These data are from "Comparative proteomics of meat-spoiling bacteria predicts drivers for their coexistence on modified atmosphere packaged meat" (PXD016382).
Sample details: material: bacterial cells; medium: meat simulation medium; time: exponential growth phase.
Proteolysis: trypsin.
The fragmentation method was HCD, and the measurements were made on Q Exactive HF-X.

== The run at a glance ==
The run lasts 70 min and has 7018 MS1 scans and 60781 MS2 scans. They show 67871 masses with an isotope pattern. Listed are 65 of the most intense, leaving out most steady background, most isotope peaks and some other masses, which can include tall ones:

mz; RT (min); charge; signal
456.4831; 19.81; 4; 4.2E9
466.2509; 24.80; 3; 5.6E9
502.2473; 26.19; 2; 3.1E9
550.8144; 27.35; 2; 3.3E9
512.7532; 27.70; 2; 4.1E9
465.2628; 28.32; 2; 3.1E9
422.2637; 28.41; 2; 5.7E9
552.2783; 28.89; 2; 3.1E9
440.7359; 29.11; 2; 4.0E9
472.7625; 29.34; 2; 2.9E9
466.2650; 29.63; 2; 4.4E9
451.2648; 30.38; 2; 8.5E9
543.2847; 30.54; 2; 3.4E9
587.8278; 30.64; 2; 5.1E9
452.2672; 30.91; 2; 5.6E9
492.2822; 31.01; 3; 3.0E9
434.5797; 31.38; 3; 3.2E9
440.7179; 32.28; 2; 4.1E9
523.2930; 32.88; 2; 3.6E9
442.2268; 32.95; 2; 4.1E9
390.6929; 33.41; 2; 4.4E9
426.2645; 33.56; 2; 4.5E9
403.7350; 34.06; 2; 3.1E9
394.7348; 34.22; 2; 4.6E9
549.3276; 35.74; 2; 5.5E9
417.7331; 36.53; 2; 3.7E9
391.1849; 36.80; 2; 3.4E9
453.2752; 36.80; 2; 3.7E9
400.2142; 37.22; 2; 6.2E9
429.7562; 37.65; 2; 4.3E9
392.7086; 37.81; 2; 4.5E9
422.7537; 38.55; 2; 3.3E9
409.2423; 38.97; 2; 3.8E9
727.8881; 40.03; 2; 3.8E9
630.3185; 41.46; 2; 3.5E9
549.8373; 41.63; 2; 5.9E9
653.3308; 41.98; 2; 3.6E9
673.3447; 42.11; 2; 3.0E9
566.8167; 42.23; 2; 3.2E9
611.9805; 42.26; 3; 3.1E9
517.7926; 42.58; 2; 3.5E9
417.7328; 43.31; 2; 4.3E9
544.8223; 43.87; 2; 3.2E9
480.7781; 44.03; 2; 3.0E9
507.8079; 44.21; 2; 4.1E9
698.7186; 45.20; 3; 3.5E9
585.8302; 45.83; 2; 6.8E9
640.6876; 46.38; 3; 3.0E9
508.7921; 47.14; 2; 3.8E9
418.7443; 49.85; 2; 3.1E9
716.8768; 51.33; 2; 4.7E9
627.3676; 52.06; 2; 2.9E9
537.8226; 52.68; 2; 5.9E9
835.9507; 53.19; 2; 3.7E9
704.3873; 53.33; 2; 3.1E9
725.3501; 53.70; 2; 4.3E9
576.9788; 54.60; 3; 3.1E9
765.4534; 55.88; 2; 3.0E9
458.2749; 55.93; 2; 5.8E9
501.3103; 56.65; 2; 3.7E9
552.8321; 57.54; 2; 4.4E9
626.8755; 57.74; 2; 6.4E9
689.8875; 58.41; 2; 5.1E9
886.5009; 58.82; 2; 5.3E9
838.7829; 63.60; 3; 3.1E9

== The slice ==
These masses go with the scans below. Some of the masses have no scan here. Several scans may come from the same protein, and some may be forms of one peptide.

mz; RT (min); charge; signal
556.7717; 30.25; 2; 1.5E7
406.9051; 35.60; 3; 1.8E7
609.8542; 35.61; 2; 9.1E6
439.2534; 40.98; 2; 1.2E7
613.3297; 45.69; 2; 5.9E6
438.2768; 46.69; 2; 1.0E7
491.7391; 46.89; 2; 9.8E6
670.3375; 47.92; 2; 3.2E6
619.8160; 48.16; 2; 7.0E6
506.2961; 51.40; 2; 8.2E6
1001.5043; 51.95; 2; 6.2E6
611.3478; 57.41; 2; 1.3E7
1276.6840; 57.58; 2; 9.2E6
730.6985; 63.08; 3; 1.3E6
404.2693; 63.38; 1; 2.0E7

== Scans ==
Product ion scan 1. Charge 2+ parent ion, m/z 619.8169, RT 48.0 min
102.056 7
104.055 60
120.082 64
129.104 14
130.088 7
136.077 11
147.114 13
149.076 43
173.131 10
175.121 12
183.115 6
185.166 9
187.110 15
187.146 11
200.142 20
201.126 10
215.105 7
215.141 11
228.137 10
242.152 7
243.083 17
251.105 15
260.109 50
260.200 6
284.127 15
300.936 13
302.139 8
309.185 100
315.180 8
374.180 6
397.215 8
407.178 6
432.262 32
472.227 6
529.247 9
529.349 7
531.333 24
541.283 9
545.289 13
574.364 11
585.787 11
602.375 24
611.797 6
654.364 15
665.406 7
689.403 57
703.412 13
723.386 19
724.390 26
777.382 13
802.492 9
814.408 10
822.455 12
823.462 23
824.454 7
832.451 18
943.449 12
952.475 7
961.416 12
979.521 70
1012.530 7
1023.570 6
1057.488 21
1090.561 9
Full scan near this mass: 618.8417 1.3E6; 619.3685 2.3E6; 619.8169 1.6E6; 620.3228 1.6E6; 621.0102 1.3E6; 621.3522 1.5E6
Peptide candidates: {"MQFEESNLLK": "99%"}
Fragment ions:
m/z 102.06: immonium E
m/z 104.06: immonium M
m/z 120.08: immonium F
m/z 129.10: y1-H2O
m/z 130.09: y1-NH3
m/z 147.11: y1
m/z 243.08: b2-NH3
m/z 260.11: b2
m/z 260.20: y2
m/z 407.18: b3
m/z 545.29: y9-H2O 2+
m/z 574.36: y5
m/z 703.41: y6
m/z 832.45: y7
m/z 961.42: b8-H2O
m/z 979.52: y8
m/z 1090.56: y9-NH3

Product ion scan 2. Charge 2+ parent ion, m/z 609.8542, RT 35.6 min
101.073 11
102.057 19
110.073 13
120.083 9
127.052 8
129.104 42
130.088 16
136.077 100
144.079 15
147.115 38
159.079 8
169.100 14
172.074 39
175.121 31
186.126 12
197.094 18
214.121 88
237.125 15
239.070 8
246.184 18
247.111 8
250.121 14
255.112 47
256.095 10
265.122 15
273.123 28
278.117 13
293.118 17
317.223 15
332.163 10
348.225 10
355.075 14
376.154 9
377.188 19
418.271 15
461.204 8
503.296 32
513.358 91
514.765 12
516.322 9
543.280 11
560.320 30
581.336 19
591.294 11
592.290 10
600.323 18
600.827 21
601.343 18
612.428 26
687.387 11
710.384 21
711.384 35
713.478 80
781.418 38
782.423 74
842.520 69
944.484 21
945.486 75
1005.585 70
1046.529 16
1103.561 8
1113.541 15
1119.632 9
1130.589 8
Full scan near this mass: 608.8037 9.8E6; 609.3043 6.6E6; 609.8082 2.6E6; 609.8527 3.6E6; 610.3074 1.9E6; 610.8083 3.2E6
Peptide candidates: {"VNYETVPLKR": "99%"}
Fragment ions:
m/z 102.06: immonium E
m/z 136.08: immonium Y
m/z 175.12: y1
m/z 186.13: a2
m/z 197.09: b2-NH3
m/z 214.12: b2
m/z 250.12: int(NY-CO)
m/z 265.12: int(YE-CO)
m/z 278.12: int(NY)
m/z 293.12: int(YE)
m/z 377.19: b3
m/z 503.30: y8 2+
m/z 513.36: y4
m/z 560.32: y9 2+
m/z 601.34: parent-NH3 2+
m/z 612.43: y5
m/z 713.48: y6
m/z 842.52: y7
m/z 1005.59: y8
m/z 1119.63: y9
Looks chimeric with: NGTYAEYTAVK, 2+, precursor 608.80. Ions: y1 147.12, b2 172.07, y2 246.18, b3 273.12, y3 317.22, y4 418.27, y5 581.34, y6 710.38, y7 781.42, y8 944.48

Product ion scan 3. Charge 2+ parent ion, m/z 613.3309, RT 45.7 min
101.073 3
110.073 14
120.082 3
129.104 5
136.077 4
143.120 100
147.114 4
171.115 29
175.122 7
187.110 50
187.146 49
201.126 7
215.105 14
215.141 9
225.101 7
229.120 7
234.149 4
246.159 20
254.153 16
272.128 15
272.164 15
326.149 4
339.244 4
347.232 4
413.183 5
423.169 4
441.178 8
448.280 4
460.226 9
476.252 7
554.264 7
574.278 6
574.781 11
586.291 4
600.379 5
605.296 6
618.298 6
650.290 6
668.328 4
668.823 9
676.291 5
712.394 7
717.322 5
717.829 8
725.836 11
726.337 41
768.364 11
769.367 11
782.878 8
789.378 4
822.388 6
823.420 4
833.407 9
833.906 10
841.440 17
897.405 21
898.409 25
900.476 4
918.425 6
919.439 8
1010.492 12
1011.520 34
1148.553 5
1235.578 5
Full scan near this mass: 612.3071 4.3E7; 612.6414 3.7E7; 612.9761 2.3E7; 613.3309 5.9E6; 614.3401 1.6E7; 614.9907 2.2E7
Peptide candidates: {"DVGIETYTLSK": "90%"}
Fragment ions:
m/z 129.10: y1-H2O
m/z 136.08: immonium Y
m/z 147.11: y1
m/z 187.11: a2
m/z 215.11: b2
m/z 234.15: y2
m/z 272.13: b3
m/z 347.23: y3
m/z 448.28: y4
m/z 712.39: y6
m/z 823.42: y7-H2O
m/z 841.44: y7
Looks chimeric with: GITINTSHIEYETEAR, 3+, precursor 611.97. Ions: b2 171.12, y1 175.12, y2 246.16, b3 272.16, y4 476.25, y5 605.30, y6 768.36, y7 897.41, y8 1010.49

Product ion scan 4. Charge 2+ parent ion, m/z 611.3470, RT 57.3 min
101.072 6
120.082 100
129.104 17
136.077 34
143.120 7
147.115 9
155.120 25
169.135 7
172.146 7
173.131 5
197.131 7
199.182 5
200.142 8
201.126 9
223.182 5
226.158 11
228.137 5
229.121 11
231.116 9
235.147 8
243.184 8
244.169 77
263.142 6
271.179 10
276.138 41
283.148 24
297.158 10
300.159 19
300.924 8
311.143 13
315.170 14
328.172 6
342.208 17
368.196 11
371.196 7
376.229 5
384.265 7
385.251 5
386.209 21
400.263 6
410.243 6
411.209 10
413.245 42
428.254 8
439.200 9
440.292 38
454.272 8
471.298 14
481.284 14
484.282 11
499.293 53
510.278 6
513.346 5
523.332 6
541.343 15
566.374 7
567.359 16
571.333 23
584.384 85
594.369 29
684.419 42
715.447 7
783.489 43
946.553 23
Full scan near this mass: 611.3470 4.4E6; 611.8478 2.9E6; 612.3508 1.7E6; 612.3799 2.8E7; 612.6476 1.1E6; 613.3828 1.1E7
Peptide candidates: {"GAFYVLMPVPK": "99%"}
Fragment ions:
m/z 101.07: a2
m/z 120.08: immonium F
m/z 129.10: y1-H2O
m/z 136.08: immonium Y
m/z 147.12: y1
m/z 226.16: y2-H2O
m/z 244.17: y2
m/z 276.14: b3
m/z 328.17: int(MPV)
m/z 376.23: int(YVL)
m/z 411.21: a4
m/z 439.20: b4
m/z 440.29: y4
m/z 571.33: y5
m/z 684.42: y6
m/z 783.49: y7
m/z 946.55: y8

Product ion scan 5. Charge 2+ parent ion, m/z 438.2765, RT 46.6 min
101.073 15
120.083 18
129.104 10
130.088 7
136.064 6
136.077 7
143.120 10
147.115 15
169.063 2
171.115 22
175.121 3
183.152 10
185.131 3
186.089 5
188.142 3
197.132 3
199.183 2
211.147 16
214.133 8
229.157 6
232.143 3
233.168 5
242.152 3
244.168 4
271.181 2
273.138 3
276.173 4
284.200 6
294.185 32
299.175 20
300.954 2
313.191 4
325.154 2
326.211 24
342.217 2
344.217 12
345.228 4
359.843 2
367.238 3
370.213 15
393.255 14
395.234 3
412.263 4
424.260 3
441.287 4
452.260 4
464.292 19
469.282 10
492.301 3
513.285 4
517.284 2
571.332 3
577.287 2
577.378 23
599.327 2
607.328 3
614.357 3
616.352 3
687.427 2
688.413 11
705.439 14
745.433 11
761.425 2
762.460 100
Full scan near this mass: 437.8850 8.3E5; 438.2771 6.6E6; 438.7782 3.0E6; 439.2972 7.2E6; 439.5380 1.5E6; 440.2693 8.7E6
Peptide candidates: {"IGQLAVFK": "99%"}
Fragment ions:
m/z 101.07: immonium Q
m/z 120.08: immonium F
m/z 129.10: y1-H2O
m/z 130.09: y1-NH3
m/z 143.12: a2
m/z 147.12: y1
m/z 171.12: b2
m/z 185.13: int(LA)
m/z 186.09: int(GQ)
m/z 242.15: int(QL)
m/z 271.18: a3
m/z 276.17: y2-H2O
m/z 284.20: int(LAV)
m/z 294.19: y2
m/z 299.18: b3
m/z 313.19: int(QLA)
m/z 370.21: int(GQLA)
m/z 393.26: y3
m/z 395.23: b4-NH3
m/z 412.26: b4
m/z 464.29: y4
m/z 577.38: y5
m/z 688.41: y6-NH3
m/z 705.44: y6
m/z 745.43: y7-NH3
m/z 762.46: y7

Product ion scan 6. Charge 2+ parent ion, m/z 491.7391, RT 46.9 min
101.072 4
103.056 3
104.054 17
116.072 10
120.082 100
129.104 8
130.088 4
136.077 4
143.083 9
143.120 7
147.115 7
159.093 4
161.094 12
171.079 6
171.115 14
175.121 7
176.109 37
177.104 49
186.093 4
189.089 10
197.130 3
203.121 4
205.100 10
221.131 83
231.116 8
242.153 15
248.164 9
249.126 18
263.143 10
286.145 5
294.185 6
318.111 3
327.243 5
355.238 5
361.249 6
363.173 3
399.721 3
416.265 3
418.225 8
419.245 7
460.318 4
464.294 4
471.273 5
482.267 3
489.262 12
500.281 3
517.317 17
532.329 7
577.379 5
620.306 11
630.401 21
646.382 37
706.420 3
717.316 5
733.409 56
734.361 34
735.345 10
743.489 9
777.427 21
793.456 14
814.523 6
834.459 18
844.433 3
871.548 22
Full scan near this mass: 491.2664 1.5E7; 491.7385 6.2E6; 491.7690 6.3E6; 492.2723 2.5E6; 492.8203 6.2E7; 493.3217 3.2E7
Peptide candidates: {"TFNMAGWR": "99%"}
Fragment ions:
m/z 104.05: immonium M
m/z 120.08: immonium F
m/z 159.09: immonium W
m/z 175.12: y1
m/z 221.13: a2
m/z 231.12: b2-H2O
m/z 249.13: b2
m/z 363.17: b3
m/z 418.23: y3
m/z 489.26: y4
m/z 620.31: y5
m/z 717.32: y6-NH3
Looks chimeric with: STSELGLFK, 2+, precursor 491.27. Ions: y1 147.12, b2 189.09, y2 294.19, y4 464.29, y5 577.38, y6 706.42, y7 793.46

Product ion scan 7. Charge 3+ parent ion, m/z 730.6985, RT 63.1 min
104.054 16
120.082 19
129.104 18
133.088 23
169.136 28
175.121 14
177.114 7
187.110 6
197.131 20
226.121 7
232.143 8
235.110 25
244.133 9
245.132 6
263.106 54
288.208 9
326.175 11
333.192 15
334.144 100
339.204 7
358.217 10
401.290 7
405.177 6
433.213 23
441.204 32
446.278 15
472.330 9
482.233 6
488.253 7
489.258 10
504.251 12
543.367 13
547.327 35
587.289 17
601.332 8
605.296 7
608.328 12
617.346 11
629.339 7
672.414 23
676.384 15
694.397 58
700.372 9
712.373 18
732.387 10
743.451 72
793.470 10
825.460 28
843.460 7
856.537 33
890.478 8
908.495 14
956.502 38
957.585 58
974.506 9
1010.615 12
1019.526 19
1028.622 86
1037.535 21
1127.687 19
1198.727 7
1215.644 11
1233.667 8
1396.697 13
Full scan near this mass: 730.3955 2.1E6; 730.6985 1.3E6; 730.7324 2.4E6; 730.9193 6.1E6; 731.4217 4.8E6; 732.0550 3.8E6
Peptide candidates: no reliable match

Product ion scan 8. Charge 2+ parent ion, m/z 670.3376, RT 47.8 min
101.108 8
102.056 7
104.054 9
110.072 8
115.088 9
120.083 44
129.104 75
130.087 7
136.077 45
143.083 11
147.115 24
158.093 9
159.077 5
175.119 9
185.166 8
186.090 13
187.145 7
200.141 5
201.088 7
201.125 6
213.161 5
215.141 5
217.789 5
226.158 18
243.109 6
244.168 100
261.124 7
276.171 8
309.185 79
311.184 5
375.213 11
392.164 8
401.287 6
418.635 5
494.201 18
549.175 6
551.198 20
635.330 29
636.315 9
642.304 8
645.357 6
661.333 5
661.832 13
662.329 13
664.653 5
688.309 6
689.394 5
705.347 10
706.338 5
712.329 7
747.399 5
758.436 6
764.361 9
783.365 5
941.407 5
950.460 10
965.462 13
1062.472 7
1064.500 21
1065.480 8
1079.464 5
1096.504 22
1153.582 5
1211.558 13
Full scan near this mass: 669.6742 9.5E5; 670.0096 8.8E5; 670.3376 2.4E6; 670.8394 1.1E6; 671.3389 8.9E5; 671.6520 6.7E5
Peptide candidates: {"KFNWEPYMPK": "99%"}
Fragment ions:
m/z 101.11: a1
m/z 102.06: immonium E
m/z 104.05: immonium M
m/z 120.08: immonium F
m/z 129.10: y1-H2O
m/z 130.09: y1-NH3
m/z 136.08: immonium Y
m/z 147.12: y1
m/z 226.16: y2-H2O
m/z 244.17: y2
m/z 261.12: int(PY)
m/z 276.17: b2
m/z 375.21: y3
m/z 635.33: y5
m/z 661.33: parent-H2O 2+
m/z 661.83: parent-NH3 2+
m/z 662.33: parent-NH3 2+ 13C
m/z 688.31: b5-NH3
m/z 705.35: b5
m/z 764.36: y6
m/z 950.46: y7
m/z 965.46: b7
m/z 1064.50: y8
m/z 1079.46: b8-NH3
m/z 1096.50: b8
m/z 1211.56: y9

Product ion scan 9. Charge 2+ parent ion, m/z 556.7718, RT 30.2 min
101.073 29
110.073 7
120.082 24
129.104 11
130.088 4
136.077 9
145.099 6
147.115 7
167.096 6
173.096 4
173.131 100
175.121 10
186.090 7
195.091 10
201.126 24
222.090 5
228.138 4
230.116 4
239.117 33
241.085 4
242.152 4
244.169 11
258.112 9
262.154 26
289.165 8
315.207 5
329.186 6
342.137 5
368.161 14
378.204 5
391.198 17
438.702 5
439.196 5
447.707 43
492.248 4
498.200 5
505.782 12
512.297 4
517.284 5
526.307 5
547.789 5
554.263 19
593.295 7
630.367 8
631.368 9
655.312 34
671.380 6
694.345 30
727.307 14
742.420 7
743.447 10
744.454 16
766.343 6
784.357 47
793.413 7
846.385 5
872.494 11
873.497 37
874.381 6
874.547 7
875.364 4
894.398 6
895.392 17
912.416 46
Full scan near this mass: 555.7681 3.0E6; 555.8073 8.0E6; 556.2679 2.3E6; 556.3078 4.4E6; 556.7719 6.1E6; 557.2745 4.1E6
Peptide candidates: {"SLQETYESR": "99%"}
Fragment ions:
m/z 101.07: immonium Q
m/z 136.08: immonium Y
m/z 173.13: a2
m/z 175.12: y1
m/z 201.13: b2
m/z 230.12: int(QE-CO)
m/z 242.15: int(LQ)
m/z 258.11: int(QE)
m/z 262.15: y2
m/z 329.19: b3
m/z 391.20: y3
m/z 447.71: y7-H2O 2+
m/z 554.26: y4
m/z 655.31: y5
m/z 766.34: y6-H2O
m/z 784.36: y6
m/z 894.40: y7-H2O
m/z 895.39: y7-NH3
m/z 912.42: y7
Looks chimeric with: THEILVENR, 2+, precursor 555.81. Ions: b2 239.12, y2 289.17, b3 368.16, y5 630.37, y6 743.45, y7 872.49

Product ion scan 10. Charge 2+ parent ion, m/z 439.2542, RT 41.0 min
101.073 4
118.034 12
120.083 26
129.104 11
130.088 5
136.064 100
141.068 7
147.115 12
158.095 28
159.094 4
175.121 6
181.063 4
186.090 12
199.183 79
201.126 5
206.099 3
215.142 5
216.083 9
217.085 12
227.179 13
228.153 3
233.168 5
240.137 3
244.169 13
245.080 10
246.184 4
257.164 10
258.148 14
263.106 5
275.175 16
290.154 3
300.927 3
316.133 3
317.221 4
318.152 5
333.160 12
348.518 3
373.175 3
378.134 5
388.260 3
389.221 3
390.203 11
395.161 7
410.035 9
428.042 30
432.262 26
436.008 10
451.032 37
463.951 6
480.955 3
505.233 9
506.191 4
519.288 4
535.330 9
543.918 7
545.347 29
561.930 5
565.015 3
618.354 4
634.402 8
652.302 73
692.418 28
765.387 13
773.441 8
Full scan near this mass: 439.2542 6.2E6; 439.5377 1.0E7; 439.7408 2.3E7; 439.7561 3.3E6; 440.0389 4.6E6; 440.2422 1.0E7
Peptide candidates: {"NAFISAVR": "99%"}
Fragment ions:
m/z 120.08: immonium F
m/z 158.10: a2
m/z 175.12: y1
m/z 186.09: b2
m/z 240.14: int(SAV-H2O)
m/z 257.16: y2-NH3
m/z 258.15: int(SAV)
m/z 316.13: b3-NH3
m/z 333.16: b3
m/z 432.26: y4
m/z 545.35: y5
m/z 692.42: y6

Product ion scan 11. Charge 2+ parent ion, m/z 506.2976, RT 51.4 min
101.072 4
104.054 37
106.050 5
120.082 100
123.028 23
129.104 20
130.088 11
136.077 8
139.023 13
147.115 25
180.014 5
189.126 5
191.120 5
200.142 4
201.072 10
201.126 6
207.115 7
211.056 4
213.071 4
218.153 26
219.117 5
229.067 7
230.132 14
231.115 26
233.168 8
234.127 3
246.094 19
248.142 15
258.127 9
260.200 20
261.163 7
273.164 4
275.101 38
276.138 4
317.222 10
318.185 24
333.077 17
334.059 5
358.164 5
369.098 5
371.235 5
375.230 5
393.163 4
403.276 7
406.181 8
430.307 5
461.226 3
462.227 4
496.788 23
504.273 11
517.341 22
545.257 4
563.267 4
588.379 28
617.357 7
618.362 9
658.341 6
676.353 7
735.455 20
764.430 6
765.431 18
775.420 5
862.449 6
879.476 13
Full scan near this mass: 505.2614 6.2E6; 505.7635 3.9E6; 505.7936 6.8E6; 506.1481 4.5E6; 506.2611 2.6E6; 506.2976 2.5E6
Peptide candidates: {"QFFASLVAK with an M+1 precursor": "99%"}
Fragment ions:
m/z 101.07: a1
m/z 120.08: immonium F
m/z 129.10: y1-H2O
m/z 130.09: y1-NH3
m/z 147.12: y1
m/z 200.14: y2-H2O
m/z 201.13: y2-NH3
m/z 218.15: y2
m/z 248.14: a2
m/z 258.13: b2-H2O
m/z 276.14: b2
m/z 317.22: y3
m/z 371.24: int(ASLV)
m/z 406.18: b3-NH3
m/z 430.31: y4
m/z 496.79: parent-H2O 2+
m/z 517.34: y5
m/z 563.27: b5-H2O
m/z 588.38: y6
m/z 676.35: b6-H2O
m/z 735.46: y7
m/z 775.42: b7-H2O

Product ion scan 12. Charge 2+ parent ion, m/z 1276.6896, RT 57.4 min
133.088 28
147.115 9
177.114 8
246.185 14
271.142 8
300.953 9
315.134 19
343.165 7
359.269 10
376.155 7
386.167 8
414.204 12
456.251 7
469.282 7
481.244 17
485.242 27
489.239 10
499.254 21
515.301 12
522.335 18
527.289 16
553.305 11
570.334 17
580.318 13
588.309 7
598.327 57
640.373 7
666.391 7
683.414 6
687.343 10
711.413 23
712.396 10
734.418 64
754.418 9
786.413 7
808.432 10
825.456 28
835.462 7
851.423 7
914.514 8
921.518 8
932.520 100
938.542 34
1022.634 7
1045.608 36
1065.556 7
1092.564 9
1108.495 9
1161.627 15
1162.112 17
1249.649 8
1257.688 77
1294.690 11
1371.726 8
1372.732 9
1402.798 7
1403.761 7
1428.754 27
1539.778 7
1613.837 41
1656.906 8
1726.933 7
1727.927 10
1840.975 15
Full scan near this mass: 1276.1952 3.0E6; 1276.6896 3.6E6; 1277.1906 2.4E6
Peptide candidates: {"IAAGADVINLGQGNPDLPTPDYIVK with an M+1 precursor": "99%"}
Fragment ions:
m/z 147.12: y1
m/z 246.19: y2
m/z 271.14: int(AAGA)
m/z 315.13: int(AGAD)
m/z 343.17: int(GADV)
m/z 359.27: y3
m/z 376.16: int(PDY)
m/z 481.24: b6-H2O
m/z 489.24: int(PDYI)
m/z 499.25: b6
m/z 522.34: y4
m/z 570.33: a7
m/z 580.32: b7-H2O
m/z 588.31: int(PDYIV)
m/z 598.33: b7
m/z 683.41: a8
m/z 687.34: int(PTPDYI)
m/z 711.41: b8
m/z 734.42: y6
m/z 808.43: b9-NH3
m/z 825.46: b9
m/z 835.46: y7
m/z 914.51: y8-H2O
m/z 921.52: b10-NH3
m/z 932.52: y8
m/z 938.54: b10
m/z 1045.61: y9
m/z 1257.69: y11
m/z 1294.69: b14
m/z 1371.73: y12
m/z 1372.73: y12 13C
m/z 1428.75: y13
m/z 1539.78: y14-NH3
m/z 1613.84: y15
m/z 1726.93: y16
m/z 1727.93: y16 13C
m/z 1840.98: y17

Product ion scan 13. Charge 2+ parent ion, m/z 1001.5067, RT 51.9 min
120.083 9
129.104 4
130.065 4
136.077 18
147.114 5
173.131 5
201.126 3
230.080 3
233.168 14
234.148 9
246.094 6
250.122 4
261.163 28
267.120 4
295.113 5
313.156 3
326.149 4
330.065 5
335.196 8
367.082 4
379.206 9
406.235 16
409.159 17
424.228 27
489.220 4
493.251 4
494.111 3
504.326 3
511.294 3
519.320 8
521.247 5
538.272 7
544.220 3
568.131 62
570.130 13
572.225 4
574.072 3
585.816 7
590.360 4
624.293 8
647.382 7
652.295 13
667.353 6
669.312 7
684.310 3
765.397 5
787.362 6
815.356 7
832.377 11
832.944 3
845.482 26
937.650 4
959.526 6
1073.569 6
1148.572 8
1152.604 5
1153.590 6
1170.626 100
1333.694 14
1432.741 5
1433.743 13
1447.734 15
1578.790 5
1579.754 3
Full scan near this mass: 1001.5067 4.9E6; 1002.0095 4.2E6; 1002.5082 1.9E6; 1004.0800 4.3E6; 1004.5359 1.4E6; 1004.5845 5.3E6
Peptide candidates: {"FLYMNYPNNPTGAIATSK": "99%"}
Fragment ions:
m/z 120.08: immonium F
m/z 129.10: y1-H2O
m/z 136.08: immonium Y
m/z 147.11: y1
m/z 233.17: a2
m/z 234.15: y2
m/z 246.09: int(MN)
m/z 261.16: b2
m/z 267.12: int(YM-CO)
m/z 295.11: int(YM)
m/z 313.16: int(NPT)
m/z 326.15: int(PNN)
m/z 335.20: y3
m/z 406.24: y4
m/z 409.16: int(YMN)
m/z 424.23: b3
m/z 511.29: int(PTGAIA)
m/z 519.32: y5
m/z 572.23: int(YMNY)
m/z 585.82: y12 2+
m/z 590.36: y6
m/z 647.38: y7
m/z 667.35: y13 2+
m/z 669.31: b5
m/z 815.36: b6-NH3
m/z 832.38: b6
m/z 845.48: y9
m/z 959.53: y10
m/z 1073.57: y11
m/z 1152.60: y12-H2O
m/z 1153.59: y12-NH3
m/z 1170.63: y12
m/z 1333.69: y13
m/z 1447.73: y14
m/z 1578.79: y15
m/z 1579.75: b14-NH3

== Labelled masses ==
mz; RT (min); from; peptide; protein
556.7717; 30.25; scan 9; SLQETYESR; Pyridoxal phosphate-dependent aminotransferase (A0AB35FYQ3)
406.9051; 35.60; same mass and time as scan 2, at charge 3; VNYETVPLKR; Pyridoxal phosphate-dependent aminotransferase (A0AB35FYQ3)
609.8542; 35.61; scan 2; VNYETVPLKR; Pyridoxal phosphate-dependent aminotransferase (A0AB35FYQ3)
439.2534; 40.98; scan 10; NAFISAVR; Pyridoxal phosphate-dependent aminotransferase (A0AB35FYQ3)
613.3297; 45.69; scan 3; DVGIETYTLSK; Pyridoxal phosphate-dependent aminotransferase (A0AB35FYQ3)
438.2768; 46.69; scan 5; IGQLAVFK; Pyridoxal phosphate-dependent aminotransferase (A0AB35FYQ3)
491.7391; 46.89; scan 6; TFNMAGWR; Pyridoxal phosphate-dependent aminotransferase (A0AB35FYQ3)
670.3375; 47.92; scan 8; KFNWEPYMPK; Pyridoxal phosphate-dependent aminotransferase (A0AB35FYQ3)
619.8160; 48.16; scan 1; MQFEESNLLK; Pyridoxal phosphate-dependent aminotransferase (A0AB35FYQ3)
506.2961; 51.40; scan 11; QFFASLVAK with an M+1 precursor; Pyridoxal phosphate-dependent aminotransferase (A0AB35FYQ3)
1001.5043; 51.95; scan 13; FLYMNYPNNPTGAIATSK; Pyridoxal phosphate-dependent aminotransferase (A0AB35FYQ3)
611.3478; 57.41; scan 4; GAFYVLMPVPK; Pyridoxal phosphate-dependent aminotransferase (A0AB35FYQ3)
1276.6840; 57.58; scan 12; IAAGADVINLGQGNPDLPTPDYIVK with an M+1 precursor; Pyridoxal phosphate-dependent aminotransferase (A0AB35FYQ3)
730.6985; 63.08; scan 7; unlabelled; -
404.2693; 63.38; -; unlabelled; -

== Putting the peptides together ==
- Scans 1, 2, 3, 4, 5, 6, 8, 9, 10, 11, 12 and 13: 12 peptides of Pyridoxal phosphate-dependent aminotransferase (KII88_03940, A0AB35FYQ3). These scans cover residues 1-10, 15-23, 28-52, 140-149, 170-187, 230-248, 297-305, 307-335 and 386-393 of its 394 residues.